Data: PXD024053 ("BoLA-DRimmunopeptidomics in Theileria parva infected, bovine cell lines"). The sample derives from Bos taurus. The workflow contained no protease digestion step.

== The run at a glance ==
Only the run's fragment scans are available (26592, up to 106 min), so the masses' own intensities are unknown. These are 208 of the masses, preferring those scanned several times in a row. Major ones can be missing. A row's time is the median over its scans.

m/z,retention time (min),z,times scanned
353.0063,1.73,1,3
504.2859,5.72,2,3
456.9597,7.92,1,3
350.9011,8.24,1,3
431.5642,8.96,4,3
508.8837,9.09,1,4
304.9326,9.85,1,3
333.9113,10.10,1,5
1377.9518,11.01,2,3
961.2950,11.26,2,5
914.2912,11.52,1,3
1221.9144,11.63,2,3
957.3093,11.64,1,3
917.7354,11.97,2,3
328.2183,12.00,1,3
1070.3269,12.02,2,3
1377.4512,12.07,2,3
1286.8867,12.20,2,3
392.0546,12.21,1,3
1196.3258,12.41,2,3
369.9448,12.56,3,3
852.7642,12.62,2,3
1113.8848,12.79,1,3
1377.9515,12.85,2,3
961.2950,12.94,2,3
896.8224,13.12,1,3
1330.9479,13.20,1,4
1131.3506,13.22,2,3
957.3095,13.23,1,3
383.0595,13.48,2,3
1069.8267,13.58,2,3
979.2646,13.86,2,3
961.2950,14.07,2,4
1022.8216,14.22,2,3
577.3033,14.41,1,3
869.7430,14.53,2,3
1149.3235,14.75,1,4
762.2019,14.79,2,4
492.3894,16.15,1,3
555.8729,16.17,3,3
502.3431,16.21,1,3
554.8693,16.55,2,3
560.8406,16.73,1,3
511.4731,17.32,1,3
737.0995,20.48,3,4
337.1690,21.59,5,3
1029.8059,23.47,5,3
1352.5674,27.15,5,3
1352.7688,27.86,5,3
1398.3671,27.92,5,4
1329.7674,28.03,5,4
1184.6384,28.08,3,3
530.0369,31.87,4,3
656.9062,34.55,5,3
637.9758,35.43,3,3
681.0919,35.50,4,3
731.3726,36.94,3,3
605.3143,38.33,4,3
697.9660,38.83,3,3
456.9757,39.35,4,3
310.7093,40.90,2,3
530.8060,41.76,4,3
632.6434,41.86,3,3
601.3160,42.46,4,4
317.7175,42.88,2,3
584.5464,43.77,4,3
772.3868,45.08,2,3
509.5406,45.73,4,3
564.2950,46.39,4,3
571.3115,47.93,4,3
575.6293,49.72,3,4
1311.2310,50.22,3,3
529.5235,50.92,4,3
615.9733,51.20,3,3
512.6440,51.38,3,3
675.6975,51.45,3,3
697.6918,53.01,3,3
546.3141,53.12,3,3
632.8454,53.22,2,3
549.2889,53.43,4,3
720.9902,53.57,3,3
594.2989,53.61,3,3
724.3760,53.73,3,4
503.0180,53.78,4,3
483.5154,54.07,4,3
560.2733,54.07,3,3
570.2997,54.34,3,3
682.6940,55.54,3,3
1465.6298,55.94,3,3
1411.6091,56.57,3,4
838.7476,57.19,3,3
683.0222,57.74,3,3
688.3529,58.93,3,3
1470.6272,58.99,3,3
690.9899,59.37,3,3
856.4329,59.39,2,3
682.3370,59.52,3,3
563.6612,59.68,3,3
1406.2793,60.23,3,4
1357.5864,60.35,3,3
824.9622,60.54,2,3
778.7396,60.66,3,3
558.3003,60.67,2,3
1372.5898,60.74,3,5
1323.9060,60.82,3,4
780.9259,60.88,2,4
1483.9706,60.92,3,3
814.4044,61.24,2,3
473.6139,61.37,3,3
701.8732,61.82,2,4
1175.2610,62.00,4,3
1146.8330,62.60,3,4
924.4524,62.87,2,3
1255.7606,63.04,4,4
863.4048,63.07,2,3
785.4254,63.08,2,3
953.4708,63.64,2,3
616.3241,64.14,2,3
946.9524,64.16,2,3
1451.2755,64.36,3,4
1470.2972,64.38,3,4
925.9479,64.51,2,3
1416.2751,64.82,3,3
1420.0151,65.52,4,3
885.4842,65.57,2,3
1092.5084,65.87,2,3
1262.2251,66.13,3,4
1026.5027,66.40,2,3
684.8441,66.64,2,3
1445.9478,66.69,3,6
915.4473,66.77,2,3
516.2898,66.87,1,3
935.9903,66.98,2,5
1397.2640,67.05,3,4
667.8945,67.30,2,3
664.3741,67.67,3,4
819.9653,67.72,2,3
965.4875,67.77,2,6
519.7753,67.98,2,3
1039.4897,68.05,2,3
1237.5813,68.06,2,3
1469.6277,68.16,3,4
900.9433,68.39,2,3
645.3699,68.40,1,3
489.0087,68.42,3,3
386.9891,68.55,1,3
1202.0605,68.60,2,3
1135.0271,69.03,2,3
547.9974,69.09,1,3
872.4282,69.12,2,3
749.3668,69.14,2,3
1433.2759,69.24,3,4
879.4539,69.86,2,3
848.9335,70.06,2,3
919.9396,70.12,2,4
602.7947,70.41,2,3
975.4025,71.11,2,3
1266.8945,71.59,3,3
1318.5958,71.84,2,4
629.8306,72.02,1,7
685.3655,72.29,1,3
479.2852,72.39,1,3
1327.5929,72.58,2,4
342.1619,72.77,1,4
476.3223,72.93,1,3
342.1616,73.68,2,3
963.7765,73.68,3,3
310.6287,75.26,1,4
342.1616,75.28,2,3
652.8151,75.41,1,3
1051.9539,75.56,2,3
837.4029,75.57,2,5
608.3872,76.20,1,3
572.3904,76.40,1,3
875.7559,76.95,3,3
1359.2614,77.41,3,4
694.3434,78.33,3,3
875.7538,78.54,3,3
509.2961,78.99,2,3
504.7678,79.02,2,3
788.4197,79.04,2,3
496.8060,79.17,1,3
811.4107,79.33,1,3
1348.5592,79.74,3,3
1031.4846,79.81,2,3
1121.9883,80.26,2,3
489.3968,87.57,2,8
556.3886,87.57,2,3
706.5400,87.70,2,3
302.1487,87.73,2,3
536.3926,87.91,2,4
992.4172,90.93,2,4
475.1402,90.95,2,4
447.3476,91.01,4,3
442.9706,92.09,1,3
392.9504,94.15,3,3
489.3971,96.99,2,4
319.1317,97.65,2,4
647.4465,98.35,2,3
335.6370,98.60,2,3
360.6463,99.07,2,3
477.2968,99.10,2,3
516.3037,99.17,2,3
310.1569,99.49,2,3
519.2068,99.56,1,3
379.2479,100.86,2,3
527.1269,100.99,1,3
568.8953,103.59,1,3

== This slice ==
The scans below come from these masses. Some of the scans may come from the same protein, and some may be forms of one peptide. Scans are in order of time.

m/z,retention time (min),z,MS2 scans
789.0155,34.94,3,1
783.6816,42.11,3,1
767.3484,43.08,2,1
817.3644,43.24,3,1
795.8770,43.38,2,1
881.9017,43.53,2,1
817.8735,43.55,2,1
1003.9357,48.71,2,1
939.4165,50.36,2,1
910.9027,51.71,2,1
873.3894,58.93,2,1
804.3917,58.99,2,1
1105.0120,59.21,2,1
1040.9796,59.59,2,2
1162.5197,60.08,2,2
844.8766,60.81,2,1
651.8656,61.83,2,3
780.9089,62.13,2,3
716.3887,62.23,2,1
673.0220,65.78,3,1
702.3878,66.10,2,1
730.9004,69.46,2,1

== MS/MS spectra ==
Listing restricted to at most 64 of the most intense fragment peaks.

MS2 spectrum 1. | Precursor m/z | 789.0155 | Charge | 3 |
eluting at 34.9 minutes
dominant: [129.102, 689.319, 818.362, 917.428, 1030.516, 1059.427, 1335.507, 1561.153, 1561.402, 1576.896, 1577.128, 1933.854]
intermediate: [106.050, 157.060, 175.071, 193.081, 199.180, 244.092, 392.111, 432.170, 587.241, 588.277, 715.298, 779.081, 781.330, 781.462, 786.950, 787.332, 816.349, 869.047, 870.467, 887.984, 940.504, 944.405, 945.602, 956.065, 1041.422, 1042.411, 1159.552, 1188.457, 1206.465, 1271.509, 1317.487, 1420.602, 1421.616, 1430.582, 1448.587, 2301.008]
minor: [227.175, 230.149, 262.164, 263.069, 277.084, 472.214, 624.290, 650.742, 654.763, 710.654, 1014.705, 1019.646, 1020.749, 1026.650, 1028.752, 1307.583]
Assignment: REGEDQTQDM[+15.9949]ELVETRPSGDG (almost certain)
From: MHC class I antigen (A0A7S6SPV5)
Explained peaks: internal DQ at 244.09, internal DM[+15.9949] at 263.07, internal M[+15.9949]E at 277.08, internal DM[+15.9949]E at 392.11, y(5) at 432.17, b(4) at 472.21, b(5) at 587.24, y(6) at 588.28, y(7) at 689.32, b(6) at 715.30, b(7) at 816.35, y(8) at 818.36, y(9) at 917.43, b(8) at 944.41, y(10) at 1030.52, b(9)-H2O at 1041.42, b(9)-NH3 at 1042.41, b(9) at 1059.43, y(11) at 1159.55, b(10)-H2O at 1188.46, b(10) at 1206.47, b(11)-CH4SO at 1271.51, b(11)-H2O at 1317.49, b(11) at 1335.51, a(12) at 1420.60, y(13) at 1421.62, b(12)-H2O at 1430.58, b(12) at 1448.59, b(16) at 1933.85

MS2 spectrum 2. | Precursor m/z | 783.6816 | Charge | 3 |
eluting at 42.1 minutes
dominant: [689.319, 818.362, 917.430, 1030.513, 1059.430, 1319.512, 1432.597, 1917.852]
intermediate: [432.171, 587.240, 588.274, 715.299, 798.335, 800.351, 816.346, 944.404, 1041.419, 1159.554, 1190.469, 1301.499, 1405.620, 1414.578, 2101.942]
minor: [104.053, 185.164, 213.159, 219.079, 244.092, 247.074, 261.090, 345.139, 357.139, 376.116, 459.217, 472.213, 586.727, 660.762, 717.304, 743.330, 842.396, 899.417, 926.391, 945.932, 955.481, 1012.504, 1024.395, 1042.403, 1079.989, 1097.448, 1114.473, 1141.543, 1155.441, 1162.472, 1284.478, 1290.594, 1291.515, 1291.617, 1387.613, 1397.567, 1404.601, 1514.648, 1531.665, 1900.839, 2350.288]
Against scan 1, the neutral mass is about 16.00 Da lighter. The peaks in common include scan 1's b(9), y(5), y(6), y(7), y(8), y(9), y(10) and y(11). Moved by the same mass: scan 1's b(10) to 1190.47, b(11) to 1319.51, b(12) to 1432.60, b(16) to 1917.85, y(13) to 1405.62.
Assignment: REGEDQTQDMELVETRPSGDG (almost certain)
From: MHC class I antigen (A0A7S6SPV5)
Explained peaks: M immonium at 104.05, internal LV-CO at 185.16, internal LV at 213.16, internal DM-CO at 219.08, internal DQ at 244.09, internal DM at 247.07, internal ME at 261.09, internal DQT at 345.14, internal PSGD at 357.14, internal DME at 376.12, y(5) at 432.17, y(9)++ at 459.22, b(4) at 472.21, b(5) at 587.24, y(6) at 588.27, y(7) at 689.32, b(6) at 715.30, b(7)-H2O at 798.34, y(8)-H2O at 800.35, b(7) at 816.35, y(8) at 818.36, y(9)-H2O at 899.42, y(9) at 917.43, b(8)-H2O at 926.39, b(8) at 944.40, y(10)-H2O at 1012.50, y(10) at 1030.51, b(9)-H2O at 1041.42, b(9)-NH3 at 1042.40, b(9) at 1059.43, b(19)++ at 1079.99, y(11)-H2O at 1141.54, y(11) at 1159.55, a(10) at 1162.47, b(10) at 1190.47, y(12) at 1290.59, a(11) at 1291.52, b(11)-H2O at 1301.50, b(11) at 1319.51, y(13)-H2O at 1387.61, a(12) at 1404.60, y(13) at 1405.62, b(12)-H2O at 1414.58, b(12) at 1432.60, b(13)-NH3 at 1514.65, b(13) at 1531.67, b(16)-NH3 at 1900.84, b(16) at 1917.85, b(18) at 2101.94

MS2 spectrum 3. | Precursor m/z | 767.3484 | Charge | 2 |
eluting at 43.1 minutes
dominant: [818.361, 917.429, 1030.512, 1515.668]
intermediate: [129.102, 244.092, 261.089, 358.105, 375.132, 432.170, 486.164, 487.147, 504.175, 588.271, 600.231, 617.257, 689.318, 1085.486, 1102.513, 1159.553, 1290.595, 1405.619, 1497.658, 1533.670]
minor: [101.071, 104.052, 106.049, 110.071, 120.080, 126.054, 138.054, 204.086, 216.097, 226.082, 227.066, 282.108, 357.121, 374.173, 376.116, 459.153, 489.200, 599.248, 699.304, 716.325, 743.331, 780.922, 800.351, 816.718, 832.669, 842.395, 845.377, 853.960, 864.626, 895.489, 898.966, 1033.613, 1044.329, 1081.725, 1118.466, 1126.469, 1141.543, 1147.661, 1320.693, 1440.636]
Against scan 2, the neutral mass is about 815.34 Da lighter. Shared peaks include scan 2's y(6), y(7), y(8), y(9), y(10), y(11), y(12) and y(13). Shifted by that mass: that scan's b(9) to 244.09 (b(2) here), b(10) to 375.13 (b(3) here), b(11) to 504.18 (b(4) here), b(12) to 617.26 (b(5) here), b(13) to 716.33 (b(6) here).
Assignment: QDMELVETRPSGDG (almost certain)
From: MHC class I antigen (A0A7S6SPV5)
Explained peaks: a(1) at 101.07, M immonium at 104.05, a(2) at 216.10, b(2)-H2O at 226.08, b(2)-NH3 at 227.07, b(2) at 244.09, internal ME at 261.09, b(3)-H2O at 357.12, b(3)-NH3 at 358.11, internal MEL at 374.17, b(3) at 375.13, internal DME at 376.12, y(5) at 432.17, b(4)-H2O at 486.16, b(4)-NH3 at 487.15, internal DMEL at 489.20, b(4) at 504.18, y(6) at 588.27, b(5)-H2O at 599.25, b(5)-NH3 at 600.23, b(5) at 617.26, y(7) at 689.32, b(6)-NH3 at 699.30, b(6) at 716.33, y(8)-H2O at 800.35, y(8) at 818.36, y(9) at 917.43, y(10) at 1030.51, b(9)-NH3 at 1085.49, b(9) at 1102.51, y(11)-H2O at 1141.54, y(11) at 1159.55, y(12) at 1290.60, y(13) at 1405.62, b(13)-H2O at 1440.64, prec at 1533.67

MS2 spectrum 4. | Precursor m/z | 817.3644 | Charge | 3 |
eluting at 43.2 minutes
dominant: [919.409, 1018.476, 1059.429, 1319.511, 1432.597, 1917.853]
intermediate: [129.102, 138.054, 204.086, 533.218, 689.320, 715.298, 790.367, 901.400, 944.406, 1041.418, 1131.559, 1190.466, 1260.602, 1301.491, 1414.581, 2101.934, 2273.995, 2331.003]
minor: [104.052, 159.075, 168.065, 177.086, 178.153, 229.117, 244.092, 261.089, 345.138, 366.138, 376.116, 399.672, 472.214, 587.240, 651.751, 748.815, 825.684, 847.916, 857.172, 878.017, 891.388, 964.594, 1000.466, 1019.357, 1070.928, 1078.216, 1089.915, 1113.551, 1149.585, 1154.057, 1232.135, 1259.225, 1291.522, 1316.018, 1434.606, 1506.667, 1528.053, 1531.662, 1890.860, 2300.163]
Against scan 2, the neutral mass is about 101.05 Da heavier. The peaks in common include scan 2's b(8), b(9), b(10), b(11), b(12), b(13), b(16) and b(18). Shifted by that mass: that scan's y(5) to 533.22 (y(6) here), y(6) to 689.32 (y(7) here), y(7) to 790.37 (y(8) here), y(8) to 919.41 (y(9) here), y(9) to 1018.48 (y(10) here).
Assignment: REGEDQTQDMELVETRPSGDGT (almost certain)
From: MHC class I antigen (A0A7S6SPV5)
Explained peaks: M immonium at 104.05, y(2)-H2O at 159.08, y(2) at 177.09, internal VE at 229.12, internal DQ at 244.09, internal ME at 261.09, internal DQT at 345.14, internal DME at 376.12, b(7)-H2O++ at 399.67, b(4) at 472.21, y(6) at 533.22, b(5) at 587.24, b(11)-NH3++ at 651.75, y(7) at 689.32, b(6) at 715.30, y(8) at 790.37, y(9)-H2O at 901.40, y(9) at 919.41, b(8) at 944.41, y(10)-H2O at 1000.47, y(10) at 1018.48, b(9)-H2O at 1041.42, b(9) at 1059.43, y(11)-H2O at 1113.55, y(11) at 1131.56, b(10) at 1190.47, y(12) at 1260.60, a(11) at 1291.52, b(11)-H2O at 1301.49, b(11) at 1319.51, b(12)-H2O at 1414.58, b(12) at 1432.60, y(14) at 1506.67, b(13) at 1531.66, b(16) at 1917.85, b(18) at 2101.93, b(20) at 2274.00, b(21) at 2331.00

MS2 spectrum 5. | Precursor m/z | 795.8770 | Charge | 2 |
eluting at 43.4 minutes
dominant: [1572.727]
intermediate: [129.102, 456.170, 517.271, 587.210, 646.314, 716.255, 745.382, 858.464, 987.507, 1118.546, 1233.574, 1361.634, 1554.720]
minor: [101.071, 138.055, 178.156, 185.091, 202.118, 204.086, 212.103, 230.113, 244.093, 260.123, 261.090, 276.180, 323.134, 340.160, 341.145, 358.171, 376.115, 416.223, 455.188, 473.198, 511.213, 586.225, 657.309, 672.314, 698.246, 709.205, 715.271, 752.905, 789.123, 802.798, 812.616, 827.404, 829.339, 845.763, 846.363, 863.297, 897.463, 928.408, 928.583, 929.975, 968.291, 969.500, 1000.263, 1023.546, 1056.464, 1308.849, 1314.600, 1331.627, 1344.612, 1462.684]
Assignment: QTQDMELVETRPSG (almost certain)
From: MHC class I antigen (A0A7S6SPV5)
Explained peaks: a(1) at 101.07, internal PS at 185.09, a(2) at 202.12, b(2)-H2O at 212.10, b(2) at 230.11, internal QD at 244.09, y(3) at 260.12, internal ME at 261.09, b(3)-H2O at 340.16, b(3)-NH3 at 341.15, b(3) at 358.17, internal DME at 376.12, y(4) at 416.22, b(4)-H2O at 455.19, b(4)-NH3 at 456.17, b(4) at 473.20, y(5) at 517.27, b(5)-H2O at 586.23, b(5)-NH3 at 587.21, y(6) at 646.31, b(11)-H2O++ at 657.31, y(12)-H2O++ at 672.31, b(6)-H2O at 715.27, b(6)-NH3 at 716.26, y(7) at 745.38, b(7)-NH3 at 829.34, b(7) at 846.36, y(8) at 858.46, b(8)-NH3 at 928.41, y(9)-H2O at 969.50, y(9) at 987.51, b(9)-H2O at 1056.46, y(10) at 1118.55, y(11) at 1233.57, b(11)-NH3 at 1314.60, b(11) at 1331.63, y(12)-NH3 at 1344.61, y(12) at 1361.63, y(13) at 1462.68

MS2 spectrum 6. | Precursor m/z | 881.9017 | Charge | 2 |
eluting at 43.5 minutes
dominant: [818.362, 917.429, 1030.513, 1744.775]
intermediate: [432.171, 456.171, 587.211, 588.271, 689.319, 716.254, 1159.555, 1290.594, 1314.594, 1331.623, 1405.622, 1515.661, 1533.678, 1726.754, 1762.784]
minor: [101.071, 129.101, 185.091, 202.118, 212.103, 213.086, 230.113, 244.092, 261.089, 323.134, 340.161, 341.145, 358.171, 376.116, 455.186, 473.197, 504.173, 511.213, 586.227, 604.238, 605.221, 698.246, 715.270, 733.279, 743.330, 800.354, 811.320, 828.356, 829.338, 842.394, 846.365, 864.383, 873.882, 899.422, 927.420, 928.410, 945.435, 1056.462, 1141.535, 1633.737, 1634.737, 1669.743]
Relative to scan 5, this peptide measures about 172.05 Da heavier. The peaks in common include that scan's b(2), b(3), b(4), b(7) and b(11). Shifted by that mass: that scan's y(3) to 432.17 (y(5) here), y(4) to 588.27 (y(6) here), y(5) to 689.32 (y(7) here), y(6) to 818.36 (y(8) here), y(7) to 917.43 (y(9) here).
Assignment: QTQDMELVETRPSGDG (almost certain)
From: MHC class I antigen (A0A7S6SPV5)
Explained peaks: a(1) at 101.07, internal PS at 185.09, a(2) at 202.12, b(2)-H2O at 212.10, b(2)-NH3 at 213.09, b(2) at 230.11, internal QD at 244.09, internal ME at 261.09, b(3)-H2O at 340.16, b(3)-NH3 at 341.15, b(3) at 358.17, internal DME at 376.12, y(5) at 432.17, b(4)-H2O at 455.19, b(4)-NH3 at 456.17, b(4) at 473.20, internal QDME at 504.17, b(5)-H2O at 586.23, b(5)-NH3 at 587.21, y(6) at 588.27, b(5) at 604.24, y(7) at 689.32, b(6)-H2O at 715.27, b(6)-NH3 at 716.25, b(6) at 733.28, y(8)-H2O at 800.35, y(8) at 818.36, b(7)-H2O at 828.36, b(7)-NH3 at 829.34, b(7) at 846.37, y(9)-H2O at 899.42, y(9) at 917.43, b(8)-H2O at 927.42, b(8)-NH3 at 928.41, b(8) at 945.44, y(10) at 1030.51, b(9)-H2O at 1056.46, y(11)-H2O at 1141.54, y(11) at 1159.56, y(12) at 1290.59, b(11)-NH3 at 1314.59, b(11) at 1331.62, y(13) at 1405.62, y(14)-H2O at 1515.66, y(14) at 1533.68, y(15) at 1634.74, b(15)-H2O at 1669.74, prec at 1762.78

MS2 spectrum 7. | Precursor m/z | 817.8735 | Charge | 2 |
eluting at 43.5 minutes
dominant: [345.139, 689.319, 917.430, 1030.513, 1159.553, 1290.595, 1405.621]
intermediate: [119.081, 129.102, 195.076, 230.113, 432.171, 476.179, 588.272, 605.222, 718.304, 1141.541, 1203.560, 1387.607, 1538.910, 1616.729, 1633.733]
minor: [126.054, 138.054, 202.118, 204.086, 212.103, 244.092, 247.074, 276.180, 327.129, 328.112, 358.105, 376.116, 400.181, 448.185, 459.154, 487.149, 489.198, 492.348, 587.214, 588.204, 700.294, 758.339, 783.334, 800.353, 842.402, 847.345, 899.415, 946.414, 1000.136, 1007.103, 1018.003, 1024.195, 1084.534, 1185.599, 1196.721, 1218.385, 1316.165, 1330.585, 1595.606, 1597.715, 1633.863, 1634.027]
Against scan 3, this peptide measures about 101.05 Da heavier. The peaks in common include scan 3's y(5), y(6), y(7), y(9), y(10), y(11), y(12) and y(13). Moved by the same mass: that scan's b(2) to 345.14 (b(3) here), b(3) to 476.18 (b(4) here), b(4) to 605.22 (b(5) here), b(5) to 718.30 (b(6) here), b(9) to 1203.56 (b(10) here).
Assignment: TQDMELVETRPSGDG (almost certain)
From: MHC class I antigen (A0A7S6SPV5)
Explained peaks: a(2) at 202.12, b(2)-H2O at 212.10, b(2) at 230.11, internal QD at 244.09, internal DM at 247.07, b(3)-H2O at 327.13, b(3)-NH3 at 328.11, b(3) at 345.14, internal DME-H2O at 358.11, internal DME at 376.12, y(5) at 432.17, a(4) at 448.19, b(4)-NH3 at 459.15, b(4) at 476.18, internal DMEL at 489.20, b(5)-H2O at 587.21, y(6) at 588.27, b(5) at 605.22, y(7) at 689.32, b(6)-H2O at 700.29, b(6) at 718.30, y(14)-H2O++ at 758.34, b(7)-NH3 at 800.35, y(9)-H2O at 899.42, y(9) at 917.43, b(8) at 946.41, y(10) at 1030.51, y(11)-H2O at 1141.54, y(11) at 1159.55, b(10) at 1203.56, y(12) at 1290.60, y(13)-H2O at 1387.61, y(13) at 1405.62

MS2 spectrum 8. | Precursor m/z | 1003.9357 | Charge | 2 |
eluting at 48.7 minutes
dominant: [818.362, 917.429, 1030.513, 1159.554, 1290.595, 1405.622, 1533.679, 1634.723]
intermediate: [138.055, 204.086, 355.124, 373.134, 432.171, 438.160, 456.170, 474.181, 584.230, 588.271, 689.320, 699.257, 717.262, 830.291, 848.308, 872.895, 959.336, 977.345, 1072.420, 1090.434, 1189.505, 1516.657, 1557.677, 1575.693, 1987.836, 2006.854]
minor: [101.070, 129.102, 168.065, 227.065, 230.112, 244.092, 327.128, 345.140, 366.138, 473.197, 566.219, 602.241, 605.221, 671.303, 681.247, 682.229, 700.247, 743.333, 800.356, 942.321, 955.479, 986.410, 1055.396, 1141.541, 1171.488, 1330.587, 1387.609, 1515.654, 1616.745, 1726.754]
Against scan 6, the neutral mass is about 244.07 Da heavier. Shared peaks include scan 6's y(8), y(9), y(10), y(11), y(12), y(13), y(14) and y(15). Moved by the same mass: that scan's b(2) to 474.18 (b(4) here), b(3) to 602.24 (b(5) here), b(4) to 717.26 (b(6) here), b(5) to 848.31 (b(7) here), b(6) to 977.35 (b(8) here).
Assignment: EDQTQDMELVETRPSGDG (almost certain)
From: MHC class I antigen (A0A7S6SPV5)
Explained peaks: Q immonium at 101.07, b(2)-H2O at 227.07, internal QT at 230.11, internal DQ at 244.09, a(3) at 345.14, b(3)-H2O at 355.12, b(3) at 373.13, y(5) at 432.17, b(4)-H2O at 456.17, internal DQTQ at 473.20, b(4) at 474.18, b(5)-H2O at 584.23, y(6) at 588.27, b(5) at 602.24, y(7)-H2O at 671.30, y(7) at 689.32, b(6)-H2O at 699.26, b(6) at 717.26, y(8)-H2O at 800.36, y(8) at 818.36, b(7)-H2O at 830.29, b(7) at 848.31, y(16)-H2O++ at 872.90, y(9) at 917.43, b(8)-H2O at 959.34, b(8) at 977.35, y(10) at 1030.51, b(9)-H2O at 1072.42, b(9) at 1090.43, y(11)-H2O at 1141.54, y(11) at 1159.55, b(10)-H2O at 1171.49, b(10) at 1189.51, y(12) at 1290.60, y(13)-H2O at 1387.61, y(13) at 1405.62, y(14)-NH3 at 1516.66, y(14) at 1533.68, b(13)-H2O at 1557.68, b(13) at 1575.69, y(15) at 1634.72, prec at 2006.85

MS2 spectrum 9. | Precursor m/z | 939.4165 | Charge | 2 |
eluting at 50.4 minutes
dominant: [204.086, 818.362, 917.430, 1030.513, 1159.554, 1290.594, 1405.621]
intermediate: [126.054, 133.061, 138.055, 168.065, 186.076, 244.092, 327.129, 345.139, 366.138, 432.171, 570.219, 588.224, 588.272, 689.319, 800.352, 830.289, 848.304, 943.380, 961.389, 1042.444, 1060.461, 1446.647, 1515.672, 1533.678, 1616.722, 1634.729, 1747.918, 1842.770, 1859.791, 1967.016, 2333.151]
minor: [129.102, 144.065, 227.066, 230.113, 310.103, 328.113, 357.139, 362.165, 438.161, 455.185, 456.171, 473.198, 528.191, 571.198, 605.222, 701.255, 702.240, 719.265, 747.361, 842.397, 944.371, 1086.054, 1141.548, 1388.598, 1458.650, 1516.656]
Compared with scan 6, the neutral mass is about 115.03 Da heavier. Recurring here: that scan's y(8), y(9), y(10), y(11), y(12), y(13), y(14) and y(15). Moved by the same mass: that scan's b(2) to 345.14 (b(3) here), b(3) to 473.20 (b(4) here), b(4) to 588.22 (b(5) here), b(5) to 719.27 (b(6) here), b(6) to 848.30 (b(7) here).
Assignment: DQTQDMELVETRPSGDG (almost certain)
From: MHC class I antigen (A0A7S6SPV5)
Explained peaks: b(2)-NH3 at 227.07, internal QT at 230.11, b(2) at 244.09, b(3)-H2O at 327.13, b(3)-NH3 at 328.11, b(3) at 345.14, internal PSGD at 357.14, y(5) at 432.17, b(4)-H2O at 455.19, b(4)-NH3 at 456.17, b(4) at 473.20, b(5)-H2O at 570.22, b(5)-NH3 at 571.20, b(5) at 588.22, y(6) at 588.27, y(7) at 689.32, b(6)-H2O at 701.26, b(6)-NH3 at 702.24, b(6) at 719.27, y(8)-H2O at 800.35, y(8) at 818.36, b(7)-H2O at 830.29, b(7) at 848.30, y(9) at 917.43, b(8)-H2O at 943.38, b(8)-NH3 at 944.37, b(8) at 961.39, y(10) at 1030.51, b(9)-H2O at 1042.44, b(9) at 1060.46, y(11)-H2O at 1141.55, y(11) at 1159.55, y(12) at 1290.59, y(13)-NH3 at 1388.60, y(13) at 1405.62, b(12) at 1446.65, y(14)-H2O at 1515.67, y(14)-NH3 at 1516.66, y(14) at 1533.68, y(15)-H2O at 1616.72, y(15) at 1634.73

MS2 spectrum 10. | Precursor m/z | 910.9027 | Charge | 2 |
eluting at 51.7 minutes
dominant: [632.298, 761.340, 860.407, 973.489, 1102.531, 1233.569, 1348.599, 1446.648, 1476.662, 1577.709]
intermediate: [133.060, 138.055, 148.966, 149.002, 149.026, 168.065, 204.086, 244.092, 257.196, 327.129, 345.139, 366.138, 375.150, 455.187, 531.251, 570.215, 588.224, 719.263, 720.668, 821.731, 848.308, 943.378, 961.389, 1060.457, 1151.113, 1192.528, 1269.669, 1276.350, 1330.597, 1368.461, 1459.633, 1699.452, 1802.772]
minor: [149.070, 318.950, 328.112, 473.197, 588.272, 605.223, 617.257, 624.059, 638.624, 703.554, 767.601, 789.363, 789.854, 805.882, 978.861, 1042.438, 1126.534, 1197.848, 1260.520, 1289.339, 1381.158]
Relative to scan 9, the neutral mass is about 57.03 Da lighter. Recurring here: scan 9's b(3), b(4), b(5), b(6), b(7), b(8), b(9) and b(12). Moved by the same mass: that scan's y(5) to 375.15 (y(4) here), y(6) to 531.25 (y(5) here), y(7) to 632.30 (y(6) here), y(8) to 761.34 (y(7) here), y(9) to 860.41 (y(8) here).
Assignment: DQTQDMELVETRPSGD (almost certain)
From: MHC class I antigen (A0A7S6SPV5)
Explained peaks: b(2) at 244.09, b(3)-H2O at 327.13, b(3)-NH3 at 328.11, b(3) at 345.14, y(4) at 375.15, b(4)-H2O at 455.19, b(4) at 473.20, y(5) at 531.25, b(5)-H2O at 570.22, b(5) at 588.22, y(6) at 632.30, b(6) at 719.26, y(7) at 761.34, y(14)++ at 789.36, b(7) at 848.31, y(8) at 860.41, b(8)-H2O at 943.38, b(8) at 961.39, y(9) at 973.49, b(9)-H2O at 1042.44, b(9) at 1060.46, y(10) at 1102.53, y(11) at 1233.57, y(12)-H2O at 1330.60, y(12) at 1348.60, b(12) at 1446.65, y(13)-NH3 at 1459.63, y(13) at 1476.66, y(14) at 1577.71

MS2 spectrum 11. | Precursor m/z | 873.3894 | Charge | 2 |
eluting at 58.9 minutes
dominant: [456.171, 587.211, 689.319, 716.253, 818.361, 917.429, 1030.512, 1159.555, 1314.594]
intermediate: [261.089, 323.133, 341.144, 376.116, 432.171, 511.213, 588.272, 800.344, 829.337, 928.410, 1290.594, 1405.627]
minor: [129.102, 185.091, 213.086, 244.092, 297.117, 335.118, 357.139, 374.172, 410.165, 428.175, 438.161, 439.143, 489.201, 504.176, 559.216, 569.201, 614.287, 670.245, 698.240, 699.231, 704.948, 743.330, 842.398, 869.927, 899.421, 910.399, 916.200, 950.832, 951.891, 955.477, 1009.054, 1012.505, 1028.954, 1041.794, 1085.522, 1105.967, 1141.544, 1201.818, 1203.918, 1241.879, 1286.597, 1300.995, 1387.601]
Relative to scan 6, this peptide measures about 17.02 Da lighter. Shared peaks include scan 6's y(6), y(7), y(8), y(9), y(10), y(11), y(12) and y(13). Shifted by that mass: scan 6's b(2) to 213.09, b(3) to 341.14, b(4) to 456.17, b(5) to 587.21, b(6) to 716.25.
Assignment: [-17.0265]-QTQDMELVETRPSGDG (almost certain)
From: MHC class I antigen (A0A7S6SPV5)
Explained peaks: a(2) at 185.09, b(2) at 213.09, internal QD at 244.09, internal ME at 261.09, b(3)-H2O at 323.13, y(4) at 335.12, b(3) at 341.14, internal PSGD at 357.14, internal MEL at 374.17, internal DME at 376.12, a(4) at 428.18, y(5) at 432.17, b(4)-H2O at 438.16, b(4)-NH3 at 439.14, b(4) at 456.17, internal DMEL at 489.20, internal QDME at 504.18, a(5) at 559.22, b(5)-H2O at 569.20, b(5) at 587.21, y(6) at 588.27, y(7) at 689.32, b(6)-H2O at 698.24, b(6)-NH3 at 699.23, b(6) at 716.25, y(8)-H2O at 800.34, y(8) at 818.36, b(7) at 829.34, y(9)-H2O at 899.42, b(8)-H2O at 910.40, y(9) at 917.43, b(8) at 928.41, y(10)-H2O at 1012.51, y(10) at 1030.51, y(11)-H2O at 1141.54, y(11) at 1159.56, a(11) at 1286.60, y(12) at 1290.59, b(11) at 1314.59, y(13)-H2O at 1387.60, y(13) at 1405.63

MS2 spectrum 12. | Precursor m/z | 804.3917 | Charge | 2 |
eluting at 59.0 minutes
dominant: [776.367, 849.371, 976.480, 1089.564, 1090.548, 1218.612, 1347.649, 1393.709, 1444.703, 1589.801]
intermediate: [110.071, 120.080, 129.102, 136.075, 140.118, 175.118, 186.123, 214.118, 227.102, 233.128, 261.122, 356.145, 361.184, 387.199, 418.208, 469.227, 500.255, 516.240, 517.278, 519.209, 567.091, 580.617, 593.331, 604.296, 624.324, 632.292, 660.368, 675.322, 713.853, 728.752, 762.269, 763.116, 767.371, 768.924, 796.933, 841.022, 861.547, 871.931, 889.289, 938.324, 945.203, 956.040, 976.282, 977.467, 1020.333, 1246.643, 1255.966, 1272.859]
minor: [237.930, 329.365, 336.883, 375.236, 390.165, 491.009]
Assignment: YPEEISLTWQREG (almost certain)
From: MHC class I antigen (A0A7S6SPV5)
Explained peaks: Y immonium at 136.08, internal PE at 227.10, a(2) at 233.13, b(2) at 261.12, internal PEE at 356.15, y(3) at 361.18, b(3) at 390.17, internal PEEI at 469.23, b(4) at 519.21, a(5) at 604.30, b(5) at 632.29, y(5) at 675.32, y(12)-H2O++ at 713.85, y(6) at 776.37, y(8) at 976.48, y(9) at 1089.56, y(10) at 1218.61, y(11) at 1347.65, y(12) at 1444.70
Probably mixed in: NVFGVIKGFEEPDR [z=2] - y(1) at 175.12, b(2) at 214.12, y(3) at 387.20, b(4) at 418.21, y(4) at 516.24, b(5) at 517.28, y(7) at 849.37, y(8) at 977.47, y(9) at 1090.55, y(11) at 1246.64, y(12) at 1393.71

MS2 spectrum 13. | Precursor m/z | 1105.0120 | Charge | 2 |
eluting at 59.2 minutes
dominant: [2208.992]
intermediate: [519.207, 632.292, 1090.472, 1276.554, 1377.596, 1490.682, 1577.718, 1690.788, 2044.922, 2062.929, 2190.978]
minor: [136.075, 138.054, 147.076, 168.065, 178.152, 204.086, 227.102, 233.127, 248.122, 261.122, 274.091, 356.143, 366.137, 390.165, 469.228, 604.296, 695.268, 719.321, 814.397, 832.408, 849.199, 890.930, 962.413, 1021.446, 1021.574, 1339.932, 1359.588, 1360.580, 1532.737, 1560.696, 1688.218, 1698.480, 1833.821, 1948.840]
Relative to scan 12, this peptide measures about 601.24 Da heavier. Shared peaks include scan 12's b(2), b(3), b(4) and b(5). Moved by the same mass: that scan's y(3) to 962.41 (y(8) here), y(5) to 1276.55 (y(10) here), y(6) to 1377.60 (y(11) here), y(8) to 1577.72 (y(13) here), y(9) to 1690.79 (y(14) here).
Assignment: YPEEISLTWQREGEDQTQ (almost certain)
From: MHC class I antigen (A0A7S6SPV5)
Explained peaks: Y immonium at 136.08, y(1) at 147.08, internal PE at 227.10, a(2) at 233.13, y(2) at 248.12, b(2) at 261.12, internal PEE at 356.14, b(3) at 390.17, internal PEEI at 469.23, b(4) at 519.21, a(5) at 604.30, b(5) at 632.29, b(6) at 719.32, b(7)-H2O at 814.40, b(7) at 832.41, y(8) at 962.41, y(9) at 1090.47, y(10) at 1276.55, y(11)-H2O at 1359.59, y(11)-NH3 at 1360.58, y(11) at 1377.60, y(12) at 1490.68, b(12) at 1532.74, y(13)-NH3 at 1560.70, y(13) at 1577.72, y(14) at 1690.79, b(15) at 1833.82, b(17)-H2O at 2044.92, b(17) at 2062.93, prec at 2208.99

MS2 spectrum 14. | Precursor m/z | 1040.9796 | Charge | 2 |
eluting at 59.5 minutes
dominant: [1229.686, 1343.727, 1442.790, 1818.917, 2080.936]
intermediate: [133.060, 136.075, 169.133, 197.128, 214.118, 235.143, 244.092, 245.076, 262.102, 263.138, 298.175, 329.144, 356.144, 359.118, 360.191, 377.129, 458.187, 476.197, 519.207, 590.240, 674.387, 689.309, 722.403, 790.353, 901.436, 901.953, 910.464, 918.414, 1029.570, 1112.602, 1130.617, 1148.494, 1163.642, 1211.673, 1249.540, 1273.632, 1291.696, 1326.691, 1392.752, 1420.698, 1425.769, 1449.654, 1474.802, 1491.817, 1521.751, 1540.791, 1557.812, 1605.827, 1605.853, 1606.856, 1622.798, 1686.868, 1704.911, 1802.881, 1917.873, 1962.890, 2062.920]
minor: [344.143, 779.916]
Compared with scan 13, this peptide measures about 128.06 Da lighter. Recurring here: that scan's b(4). Shifted by that mass: scan 13's y(10) to 1148.49 (y(9) here), y(11) to 1249.54 (y(10) here), y(13) to 1449.65 (y(12) here).
Assignment: YPEEISLTWQREGEDQT (highly likely)
From: MHC class I antigen (A0A7S6SPV5)
Explained peaks: Y immonium at 136.08, b(4) at 519.21, y(9) at 1148.49, y(10) at 1249.54, y(12) at 1449.65, y(16) at 1917.87, prec at 2080.94
Probably mixed in: YVPVTTFKNLQTVNVDEN [z=2] - y(1) at 133.06, y(2) at 262.10, b(2) at 263.14, b(3) at 360.19, y(3) at 377.13, y(4) at 476.20, y(5) at 590.24, y(6) at 689.31, y(7) at 790.35, y(8) at 918.41, b(10) at 1163.64, y(11) at 1273.63, b(11) at 1291.70, b(12) at 1392.75, y(12) at 1420.70, b(13) at 1491.82, y(13) at 1521.75, b(14) at 1605.85, y(14) at 1622.80, y(16) at 1818.92

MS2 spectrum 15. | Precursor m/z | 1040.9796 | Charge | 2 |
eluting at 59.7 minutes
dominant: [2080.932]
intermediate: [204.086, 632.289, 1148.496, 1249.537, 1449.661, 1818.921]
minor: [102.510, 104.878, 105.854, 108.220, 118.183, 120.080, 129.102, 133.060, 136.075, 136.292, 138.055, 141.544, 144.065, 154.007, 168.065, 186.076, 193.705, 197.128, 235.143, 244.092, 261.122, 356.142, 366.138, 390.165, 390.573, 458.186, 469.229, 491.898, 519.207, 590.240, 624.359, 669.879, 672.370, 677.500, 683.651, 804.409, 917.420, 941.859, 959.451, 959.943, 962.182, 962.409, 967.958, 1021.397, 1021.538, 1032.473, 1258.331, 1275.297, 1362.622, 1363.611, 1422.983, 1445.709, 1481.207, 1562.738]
The same precursor as scan 14 and at about the same time. The peaks in common include scan 14's b(4), y(9), y(10) and y(12).
Assignment: YPEEISLTWQREGEDQT (almost certain)
From: MHC class I antigen (A0A7S6SPV5)
Explained peaks: Y immonium at 136.08, b(2) at 261.12, internal PEE at 356.14, b(3) at 390.17, internal PEEI at 469.23, b(4) at 519.21, b(5) at 632.29, b(15)++ at 917.42, y(16)++ at 959.45, y(8) at 962.41, prec-NH3++ at 1032.47, y(9) at 1148.50, y(10) at 1249.54, y(11) at 1362.62, y(12) at 1449.66, y(13) at 1562.74, prec at 2080.93

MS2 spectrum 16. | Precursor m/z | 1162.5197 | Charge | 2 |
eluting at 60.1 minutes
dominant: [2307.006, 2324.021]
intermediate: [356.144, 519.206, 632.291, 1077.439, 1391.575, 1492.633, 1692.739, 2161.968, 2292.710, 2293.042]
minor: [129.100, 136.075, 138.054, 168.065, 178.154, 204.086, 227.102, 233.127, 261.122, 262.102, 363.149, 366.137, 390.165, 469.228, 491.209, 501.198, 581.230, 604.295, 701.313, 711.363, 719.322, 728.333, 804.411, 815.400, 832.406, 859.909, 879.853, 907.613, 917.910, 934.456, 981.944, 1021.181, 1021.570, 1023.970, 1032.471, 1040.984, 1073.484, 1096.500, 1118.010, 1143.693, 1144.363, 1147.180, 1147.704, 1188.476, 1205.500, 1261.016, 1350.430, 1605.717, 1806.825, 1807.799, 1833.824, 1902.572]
Compared with scan 13, the neutral mass is about 115.02 Da heavier. Shared peaks include scan 13's b(2), b(3), b(4), b(5), b(6), b(7) and b(15). Moved by the same mass: that scan's y(8) to 1077.44 (y(9) here), y(9) to 1205.50 (y(10) here), y(10) to 1391.58 (y(11) here), y(11) to 1492.63 (y(12) here), y(12) to 1605.72 (y(13) here).
Assignment: YPEEISLTWQREGEDQTQD (almost certain)
From: MHC class I antigen (A0A7S6SPV5)
Explained peaks: Y immonium at 136.08, a(2) at 233.13, b(2) at 261.12, y(2) at 262.10, internal PEE at 356.14, y(3) at 363.15, b(3) at 390.17, internal PEEI at 469.23, y(4) at 491.21, b(4)-H2O at 501.20, b(4) at 519.21, a(5) at 604.30, b(5) at 632.29, b(6)-H2O at 701.31, b(6) at 719.32, a(7) at 804.41, b(7) at 832.41, b(14)++ at 859.91, y(9) at 1077.44, y(10)-NH3 at 1188.48, y(10) at 1205.50, y(11) at 1391.58, y(12) at 1492.63, y(13) at 1605.72, y(14) at 1692.74, b(15) at 1833.82, prec at 2324.02

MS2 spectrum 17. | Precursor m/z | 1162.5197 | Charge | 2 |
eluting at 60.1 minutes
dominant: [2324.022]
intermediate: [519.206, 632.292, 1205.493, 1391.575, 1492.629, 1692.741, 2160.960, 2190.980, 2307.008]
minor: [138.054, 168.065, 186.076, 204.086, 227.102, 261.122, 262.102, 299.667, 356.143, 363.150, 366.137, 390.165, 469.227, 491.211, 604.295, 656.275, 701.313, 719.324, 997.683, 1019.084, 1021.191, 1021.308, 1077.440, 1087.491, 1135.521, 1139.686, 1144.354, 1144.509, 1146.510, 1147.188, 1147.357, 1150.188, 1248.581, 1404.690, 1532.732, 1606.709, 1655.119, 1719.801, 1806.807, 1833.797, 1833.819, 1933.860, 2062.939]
Same precursor as scan 16 and at about the same time. The peaks in common include scan 16's y(2), y(3), y(4), y(9), y(10), y(11), y(12) and y(14).
Assignment: YPEEISLTWQREGEDQTQD (almost certain)
From: MHC class I antigen (A0A7S6SPV5)
Explained peaks: b(2) at 261.12, y(2) at 262.10, internal PEE at 356.14, y(3) at 363.15, b(3) at 390.17, internal PEEI at 469.23, y(4) at 491.21, b(4) at 519.21, a(5) at 604.30, b(5) at 632.29, b(6)-H2O at 701.31, b(6) at 719.32, y(9) at 1077.44, b(18)-NH3++ at 1087.49, y(10) at 1205.49, y(11) at 1391.58, y(12) at 1492.63, b(12) at 1532.73, y(14) at 1692.74, b(15) at 1833.82, b(17) at 2062.94, y(18) at 2160.96, b(18) at 2190.98, prec at 2324.02

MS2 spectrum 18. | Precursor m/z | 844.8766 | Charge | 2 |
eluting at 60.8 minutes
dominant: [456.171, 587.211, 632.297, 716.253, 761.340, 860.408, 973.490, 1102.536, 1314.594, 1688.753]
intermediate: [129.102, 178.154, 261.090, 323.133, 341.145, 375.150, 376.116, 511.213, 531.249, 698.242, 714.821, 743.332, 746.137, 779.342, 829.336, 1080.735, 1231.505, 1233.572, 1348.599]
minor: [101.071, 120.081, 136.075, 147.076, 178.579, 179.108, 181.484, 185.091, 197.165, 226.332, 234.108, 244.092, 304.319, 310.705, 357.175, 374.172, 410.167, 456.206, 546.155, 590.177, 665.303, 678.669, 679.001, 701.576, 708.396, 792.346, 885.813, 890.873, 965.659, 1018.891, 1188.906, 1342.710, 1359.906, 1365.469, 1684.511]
Relative to scan 11, the neutral mass is about 57.03 Da lighter. Shared peaks include scan 11's b(3), b(4), b(5), b(6), b(7) and b(11). Shifted by that mass: scan 11's y(5) to 375.15 (y(4) here), y(6) to 531.25 (y(5) here), y(7) to 632.30 (y(6) here), y(8) to 761.34 (y(7) here), y(9) to 860.41 (y(8) here).
Assignment: [-17.0265]-QTQDMELVETRPSGD (almost certain)
From: MHC class I antigen (A0A7S6SPV5)
Explained peaks: Q immonium at 101.07, a(2) at 185.09, internal QD at 244.09, internal ME at 261.09, b(3)-H2O at 323.13, b(3) at 341.15, internal MEL at 374.17, y(4) at 375.15, internal DME at 376.12, b(4) at 456.17, y(5) at 531.25, b(5) at 587.21, y(6) at 632.30, b(6)-H2O at 698.24, b(6) at 716.25, y(7)-H2O at 743.33, y(7) at 761.34, b(7) at 829.34, y(8) at 860.41, y(9) at 973.49, y(10) at 1102.54, y(11) at 1233.57, b(11) at 1314.59, y(12) at 1348.60

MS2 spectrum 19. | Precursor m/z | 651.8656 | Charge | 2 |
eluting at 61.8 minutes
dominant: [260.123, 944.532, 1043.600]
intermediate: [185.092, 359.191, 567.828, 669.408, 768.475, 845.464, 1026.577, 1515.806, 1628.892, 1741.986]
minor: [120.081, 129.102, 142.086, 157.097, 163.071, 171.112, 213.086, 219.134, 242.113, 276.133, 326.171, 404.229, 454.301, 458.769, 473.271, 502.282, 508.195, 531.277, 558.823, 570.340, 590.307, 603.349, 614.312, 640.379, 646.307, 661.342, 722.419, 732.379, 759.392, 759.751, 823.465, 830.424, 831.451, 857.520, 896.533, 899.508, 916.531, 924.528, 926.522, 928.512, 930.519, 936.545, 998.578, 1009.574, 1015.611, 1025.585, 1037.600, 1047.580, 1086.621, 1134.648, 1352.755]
Assignment: FQKWAALVVPSG (almost certain)
From: MHC class I antigen (A0A7S6SPV5)
Explained peaks: F immonium at 120.08, internal PS-CO at 157.10, y(2) at 163.07, internal PS at 185.09, y(3)-H2O at 242.11, y(3) at 260.12, b(2) at 276.13, y(4) at 359.19, b(3) at 404.23, b(4) at 590.31, b(5) at 661.34, b(6) at 732.38, b(7) at 845.46, a(8) at 916.53, b(8)-H2O at 926.52, b(8) at 944.53, y(10)-H2O at 1009.57, a(9) at 1015.61, b(9)-H2O at 1025.59, b(9)-NH3 at 1026.58, b(9) at 1043.60
Probably mixed in: DPILYRPVAVALDTKGPE [z=3] - b(2) at 213.09, b(3) at 326.17, y(5) at 531.28, y(8) at 830.42, y(13) at 1352.76, y(14) at 1515.81, y(15) at 1628.89, y(16) at 1741.99

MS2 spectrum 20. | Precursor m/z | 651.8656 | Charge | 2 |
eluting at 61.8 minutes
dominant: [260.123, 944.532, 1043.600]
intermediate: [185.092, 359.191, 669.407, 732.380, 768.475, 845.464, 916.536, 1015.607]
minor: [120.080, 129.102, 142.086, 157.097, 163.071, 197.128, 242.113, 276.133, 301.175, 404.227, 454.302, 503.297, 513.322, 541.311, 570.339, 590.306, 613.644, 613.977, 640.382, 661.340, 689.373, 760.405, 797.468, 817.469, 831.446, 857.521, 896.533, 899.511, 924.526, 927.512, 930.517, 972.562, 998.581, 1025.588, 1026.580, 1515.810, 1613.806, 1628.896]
Same precursor as scan 19 and at about the same time. The peaks in common include that scan's b(5), b(6), b(7), b(8), b(9), y(2), y(3) and y(4).
Assignment: FQKWAALVVPSG (almost certain)
From: MHC class I antigen (A0A7S6SPV5)
Explained peaks: F immonium at 120.08, internal PS-CO at 157.10, y(2) at 163.07, internal PS at 185.09, internal VP at 197.13, y(3)-H2O at 242.11, y(3) at 260.12, b(2) at 276.13, y(4) at 359.19, b(3) at 404.23, b(4) at 590.31, b(5) at 661.34, b(6) at 732.38, a(7) at 817.47, b(7) at 845.46, a(8) at 916.54, b(8)-NH3 at 927.51, b(8) at 944.53, a(9) at 1015.61, b(9)-H2O at 1025.59, b(9)-NH3 at 1026.58, b(9) at 1043.60

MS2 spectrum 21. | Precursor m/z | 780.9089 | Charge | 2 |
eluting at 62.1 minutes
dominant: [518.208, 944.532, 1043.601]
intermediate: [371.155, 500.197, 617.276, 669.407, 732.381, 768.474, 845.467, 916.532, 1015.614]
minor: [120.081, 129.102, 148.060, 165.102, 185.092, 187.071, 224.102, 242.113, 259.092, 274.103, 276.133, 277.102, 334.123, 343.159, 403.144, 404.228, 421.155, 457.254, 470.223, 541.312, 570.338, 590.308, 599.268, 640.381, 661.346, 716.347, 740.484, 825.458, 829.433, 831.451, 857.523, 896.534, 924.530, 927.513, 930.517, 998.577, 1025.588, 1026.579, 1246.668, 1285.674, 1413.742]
Relative to scan 19, this peptide measures about 258.09 Da heavier. Recurring here: that scan's b(2), b(3), b(4), b(5), b(6), b(7), b(8) and b(9). Shifted by that mass: scan 19's y(2) to 421.16 (y(4) here), y(3) to 518.21 (y(5) here), y(4) to 617.28 (y(6) here).
Assignment: FQKWAALVVPSGEE (almost certain)
From: MHC class I antigen (A0A7S6SPV5)
Explained peaks: F immonium at 120.08, y(1) at 148.06, internal PS at 185.09, internal GE at 187.07, internal PSG-H2O at 224.10, internal PSG at 242.11, y(2)-H2O at 259.09, internal SGE at 274.10, b(2) at 276.13, y(2) at 277.10, y(3) at 334.12, internal PSGE at 371.16, y(4)-H2O at 403.14, b(3) at 404.23, y(4) at 421.16, internal KWAA at 457.25, y(5)-H2O at 500.20, y(5) at 518.21, b(4) at 590.31, y(6)-H2O at 599.27, y(6) at 617.28, b(5) at 661.35, y(7) at 716.35, b(6) at 732.38, y(8) at 829.43, b(7) at 845.47, a(8) at 916.53, b(8)-NH3 at 927.51, b(8) at 944.53, b(9)-H2O at 1025.59, b(9)-NH3 at 1026.58, b(9) at 1043.60, y(12) at 1285.67, b(13) at 1413.74

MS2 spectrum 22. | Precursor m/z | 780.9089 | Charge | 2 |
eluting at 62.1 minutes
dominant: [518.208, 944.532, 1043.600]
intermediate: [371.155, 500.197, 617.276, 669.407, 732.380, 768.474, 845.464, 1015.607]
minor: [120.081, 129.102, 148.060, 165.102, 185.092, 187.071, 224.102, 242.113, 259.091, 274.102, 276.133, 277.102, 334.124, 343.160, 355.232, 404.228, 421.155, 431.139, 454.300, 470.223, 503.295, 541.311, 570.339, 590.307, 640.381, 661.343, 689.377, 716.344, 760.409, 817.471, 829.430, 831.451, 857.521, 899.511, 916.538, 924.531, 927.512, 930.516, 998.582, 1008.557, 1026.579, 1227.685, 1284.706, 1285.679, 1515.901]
Same precursor as scan 21 and at about the same time. Shared peaks include scan 21's y(2), y(3), y(4), y(5), y(6), y(7), y(8) and y(12).
Assignment: FQKWAALVVPSGEE (almost certain)
From: MHC class I antigen (A0A7S6SPV5)
Explained peaks: F immonium at 120.08, y(1) at 148.06, internal PS at 185.09, internal GE at 187.07, internal PSG-H2O at 224.10, internal PSG at 242.11, y(2)-H2O at 259.09, internal SGE at 274.10, b(2) at 276.13, y(2) at 277.10, y(3) at 334.12, internal AALV at 355.23, internal PSGE at 371.16, b(3) at 404.23, y(4) at 421.16, y(5)-H2O at 500.20, y(5) at 518.21, b(4) at 590.31, y(6) at 617.28, b(5) at 661.34, y(7) at 716.34, b(6) at 732.38, a(7) at 817.47, y(8) at 829.43, b(7) at 845.46, a(8) at 916.54, b(8)-NH3 at 927.51, b(8) at 944.53, a(9) at 1015.61, b(9)-NH3 at 1026.58, b(9) at 1043.60, b(11) at 1227.69, b(12) at 1284.71, y(12) at 1285.68

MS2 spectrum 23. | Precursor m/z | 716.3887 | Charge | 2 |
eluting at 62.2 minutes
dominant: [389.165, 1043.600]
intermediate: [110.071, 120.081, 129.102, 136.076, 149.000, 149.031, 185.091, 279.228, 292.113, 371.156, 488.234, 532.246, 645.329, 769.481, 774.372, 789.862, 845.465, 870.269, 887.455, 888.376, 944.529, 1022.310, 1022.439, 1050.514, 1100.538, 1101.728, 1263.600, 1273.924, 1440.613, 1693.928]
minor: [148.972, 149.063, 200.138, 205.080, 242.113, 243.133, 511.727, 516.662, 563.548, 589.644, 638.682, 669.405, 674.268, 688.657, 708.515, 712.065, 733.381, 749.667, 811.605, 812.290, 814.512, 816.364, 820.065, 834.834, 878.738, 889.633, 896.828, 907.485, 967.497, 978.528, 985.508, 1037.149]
Compared with scan 21, this peptide measures about 129.04 Da lighter. Shared peaks include scan 21's b(7), b(8) and b(9). Moved by the same mass: scan 21's y(3) to 205.08 (y(2) here), y(4) to 292.11 (y(3) here), y(5) to 389.17 (y(4) here), y(6) to 488.23 (y(5) here).
Assignment: FQKWAALVVPSGE (highly likely)
From: MHC class I antigen (A0A7S6SPV5)
Explained peaks: F immonium at 120.08, internal PS at 185.09, y(2) at 205.08, internal PSG at 242.11, y(3) at 292.11, y(4)-H2O at 371.16, y(4) at 389.17, y(5) at 488.23, b(7) at 845.47, b(8) at 944.53, b(9) at 1043.60

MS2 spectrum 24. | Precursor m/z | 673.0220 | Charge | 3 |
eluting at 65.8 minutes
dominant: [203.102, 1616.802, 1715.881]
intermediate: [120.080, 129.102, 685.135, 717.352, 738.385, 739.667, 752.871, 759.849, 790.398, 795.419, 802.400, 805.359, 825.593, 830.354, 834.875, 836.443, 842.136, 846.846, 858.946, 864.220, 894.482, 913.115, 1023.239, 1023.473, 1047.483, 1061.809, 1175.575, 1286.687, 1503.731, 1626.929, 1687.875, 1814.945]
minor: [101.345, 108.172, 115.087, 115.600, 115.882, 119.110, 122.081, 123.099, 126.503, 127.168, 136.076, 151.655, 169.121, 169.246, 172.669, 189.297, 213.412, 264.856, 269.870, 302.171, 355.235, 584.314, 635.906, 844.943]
Assignment: TRPSGDGTFQKWAALVVPS (highly likely)
From: MHC class I antigen (A0A7S6SPV5)
Explained peaks: F immonium at 120.08, y(2) at 203.10, y(3) at 302.17, internal AALV at 355.24, b(10) at 1047.48, b(11) at 1175.58, b(14) at 1503.73, b(15) at 1616.80, b(16) at 1715.88, b(17) at 1814.95

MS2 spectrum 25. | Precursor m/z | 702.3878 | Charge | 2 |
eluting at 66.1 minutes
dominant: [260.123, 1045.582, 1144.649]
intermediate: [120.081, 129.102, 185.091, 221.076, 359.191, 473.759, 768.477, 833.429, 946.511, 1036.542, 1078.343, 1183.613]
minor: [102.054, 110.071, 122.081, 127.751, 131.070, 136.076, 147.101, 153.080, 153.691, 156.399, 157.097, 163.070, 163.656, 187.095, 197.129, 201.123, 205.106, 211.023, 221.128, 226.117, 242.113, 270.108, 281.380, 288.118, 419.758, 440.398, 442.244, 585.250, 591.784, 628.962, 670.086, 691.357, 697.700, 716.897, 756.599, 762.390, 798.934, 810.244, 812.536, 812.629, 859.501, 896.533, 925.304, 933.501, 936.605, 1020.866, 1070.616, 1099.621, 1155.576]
Against scan 19, the neutral mass is about 101.04 Da heavier. Recurring here: scan 19's y(2), y(3) and y(4). Moved by the same mass: scan 19's b(4) to 691.36 (b(5) here), b(5) to 762.39 (b(6) here), b(6) to 833.43 (b(7) here), b(7) to 946.51 (b(8) here), b(8) to 1045.58 (b(9) here).
Assignment: TFQKWAALVVPSG (almost certain)
From: MHC class I antigen (A0A7S6SPV5)
Explained peaks: F immonium at 120.08, internal PS-CO at 157.10, y(2) at 163.07, internal PS at 185.09, internal VP at 197.13, a(2) at 221.13, y(3)-H2O at 242.11, y(3) at 260.12, y(4) at 359.19, internal WAAL at 442.24, b(8)++ at 473.76, b(5) at 691.36, b(6) at 762.39, b(7) at 833.43, b(8) at 946.51, b(9) at 1045.58, b(10) at 1144.65

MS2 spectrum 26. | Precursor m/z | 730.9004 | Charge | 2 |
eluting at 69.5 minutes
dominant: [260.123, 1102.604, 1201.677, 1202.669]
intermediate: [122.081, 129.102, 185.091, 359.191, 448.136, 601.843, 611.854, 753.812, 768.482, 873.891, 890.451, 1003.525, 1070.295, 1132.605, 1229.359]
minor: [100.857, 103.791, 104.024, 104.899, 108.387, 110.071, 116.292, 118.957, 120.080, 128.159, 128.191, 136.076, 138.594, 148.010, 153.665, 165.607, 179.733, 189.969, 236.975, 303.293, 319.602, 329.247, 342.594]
Against scan 25, this peptide measures about 57.03 Da heavier. The peaks in common include that scan's y(3) and y(4). Moved by the same mass: that scan's b(7) to 890.45 (b(8) here), b(8) to 1003.53 (b(9) here), b(9) to 1102.60 (b(10) here), b(10) to 1201.68 (b(11) here).
Assignment: GTFQKWAALVVPSG (highly likely)
From: MHC class I antigen (A0A7S6SPV5)
Explained peaks: F immonium at 120.08, internal PS at 185.09, y(3) at 260.12, y(4) at 359.19, b(8) at 890.45, b(9) at 1003.53, b(10) at 1102.60, b(11) at 1201.68

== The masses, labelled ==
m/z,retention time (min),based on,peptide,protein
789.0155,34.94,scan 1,REGEDQTQDM[+15.9949]ELVETRPSGDG,MHC class I antigen (A0A7S6SPV5)
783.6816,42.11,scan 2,REGEDQTQDMELVETRPSGDG,MHC class I antigen (A0A7S6SPV5)
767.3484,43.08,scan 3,QDMELVETRPSGDG,MHC class I antigen (A0A7S6SPV5)
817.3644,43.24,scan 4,REGEDQTQDMELVETRPSGDGT,MHC class I antigen (A0A7S6SPV5)
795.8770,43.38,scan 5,QTQDMELVETRPSG,MHC class I antigen (A0A7S6SPV5)
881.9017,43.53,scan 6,QTQDMELVETRPSGDG,MHC class I antigen (A0A7S6SPV5)
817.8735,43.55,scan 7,TQDMELVETRPSGDG,MHC class I antigen (A0A7S6SPV5)
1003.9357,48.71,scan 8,EDQTQDMELVETRPSGDG,MHC class I antigen (A0A7S6SPV5)
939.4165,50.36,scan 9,DQTQDMELVETRPSGDG,MHC class I antigen (A0A7S6SPV5)
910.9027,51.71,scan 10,DQTQDMELVETRPSGD,MHC class I antigen (A0A7S6SPV5)
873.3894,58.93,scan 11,[-17.0265]-QTQDMELVETRPSGDG,MHC class I antigen (A0A7S6SPV5)
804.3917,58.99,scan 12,YPEEISLTWQREG,MHC class I antigen (A0A7S6SPV5)
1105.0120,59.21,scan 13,YPEEISLTWQREGEDQTQ,MHC class I antigen (A0A7S6SPV5)
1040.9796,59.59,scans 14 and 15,YPEEISLTWQREGEDQT,MHC class I antigen (A0A7S6SPV5)
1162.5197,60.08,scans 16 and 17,YPEEISLTWQREGEDQTQD,MHC class I antigen (A0A7S6SPV5)
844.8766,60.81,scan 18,[-17.0265]-QTQDMELVETRPSGD,MHC class I antigen (A0A7S6SPV5)
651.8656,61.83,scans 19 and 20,FQKWAALVVPSG,MHC class I antigen (A0A7S6SPV5)
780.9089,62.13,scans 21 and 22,FQKWAALVVPSGEE,MHC class I antigen (A0A7S6SPV5)
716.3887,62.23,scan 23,FQKWAALVVPSGE,MHC class I antigen (A0A7S6SPV5)
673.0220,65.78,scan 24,TRPSGDGTFQKWAALVVPS,MHC class I antigen (A0A7S6SPV5)
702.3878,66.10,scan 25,TFQKWAALVVPSG,MHC class I antigen (A0A7S6SPV5)
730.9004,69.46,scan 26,GTFQKWAALVVPSG,MHC class I antigen (A0A7S6SPV5)

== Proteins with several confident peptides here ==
- Scans 1, 2, 3, 4, 5, 6, 7, 8, 9, 10, 11, 12, 13, 14, 15, 16, 17, 18, 19, 20, 21, 22, 23, 24, 25 and 26: 20 peptides of MHC class I antigen (A0A7S6SPV5). These scans cover residues 230-275 of its 357 residues.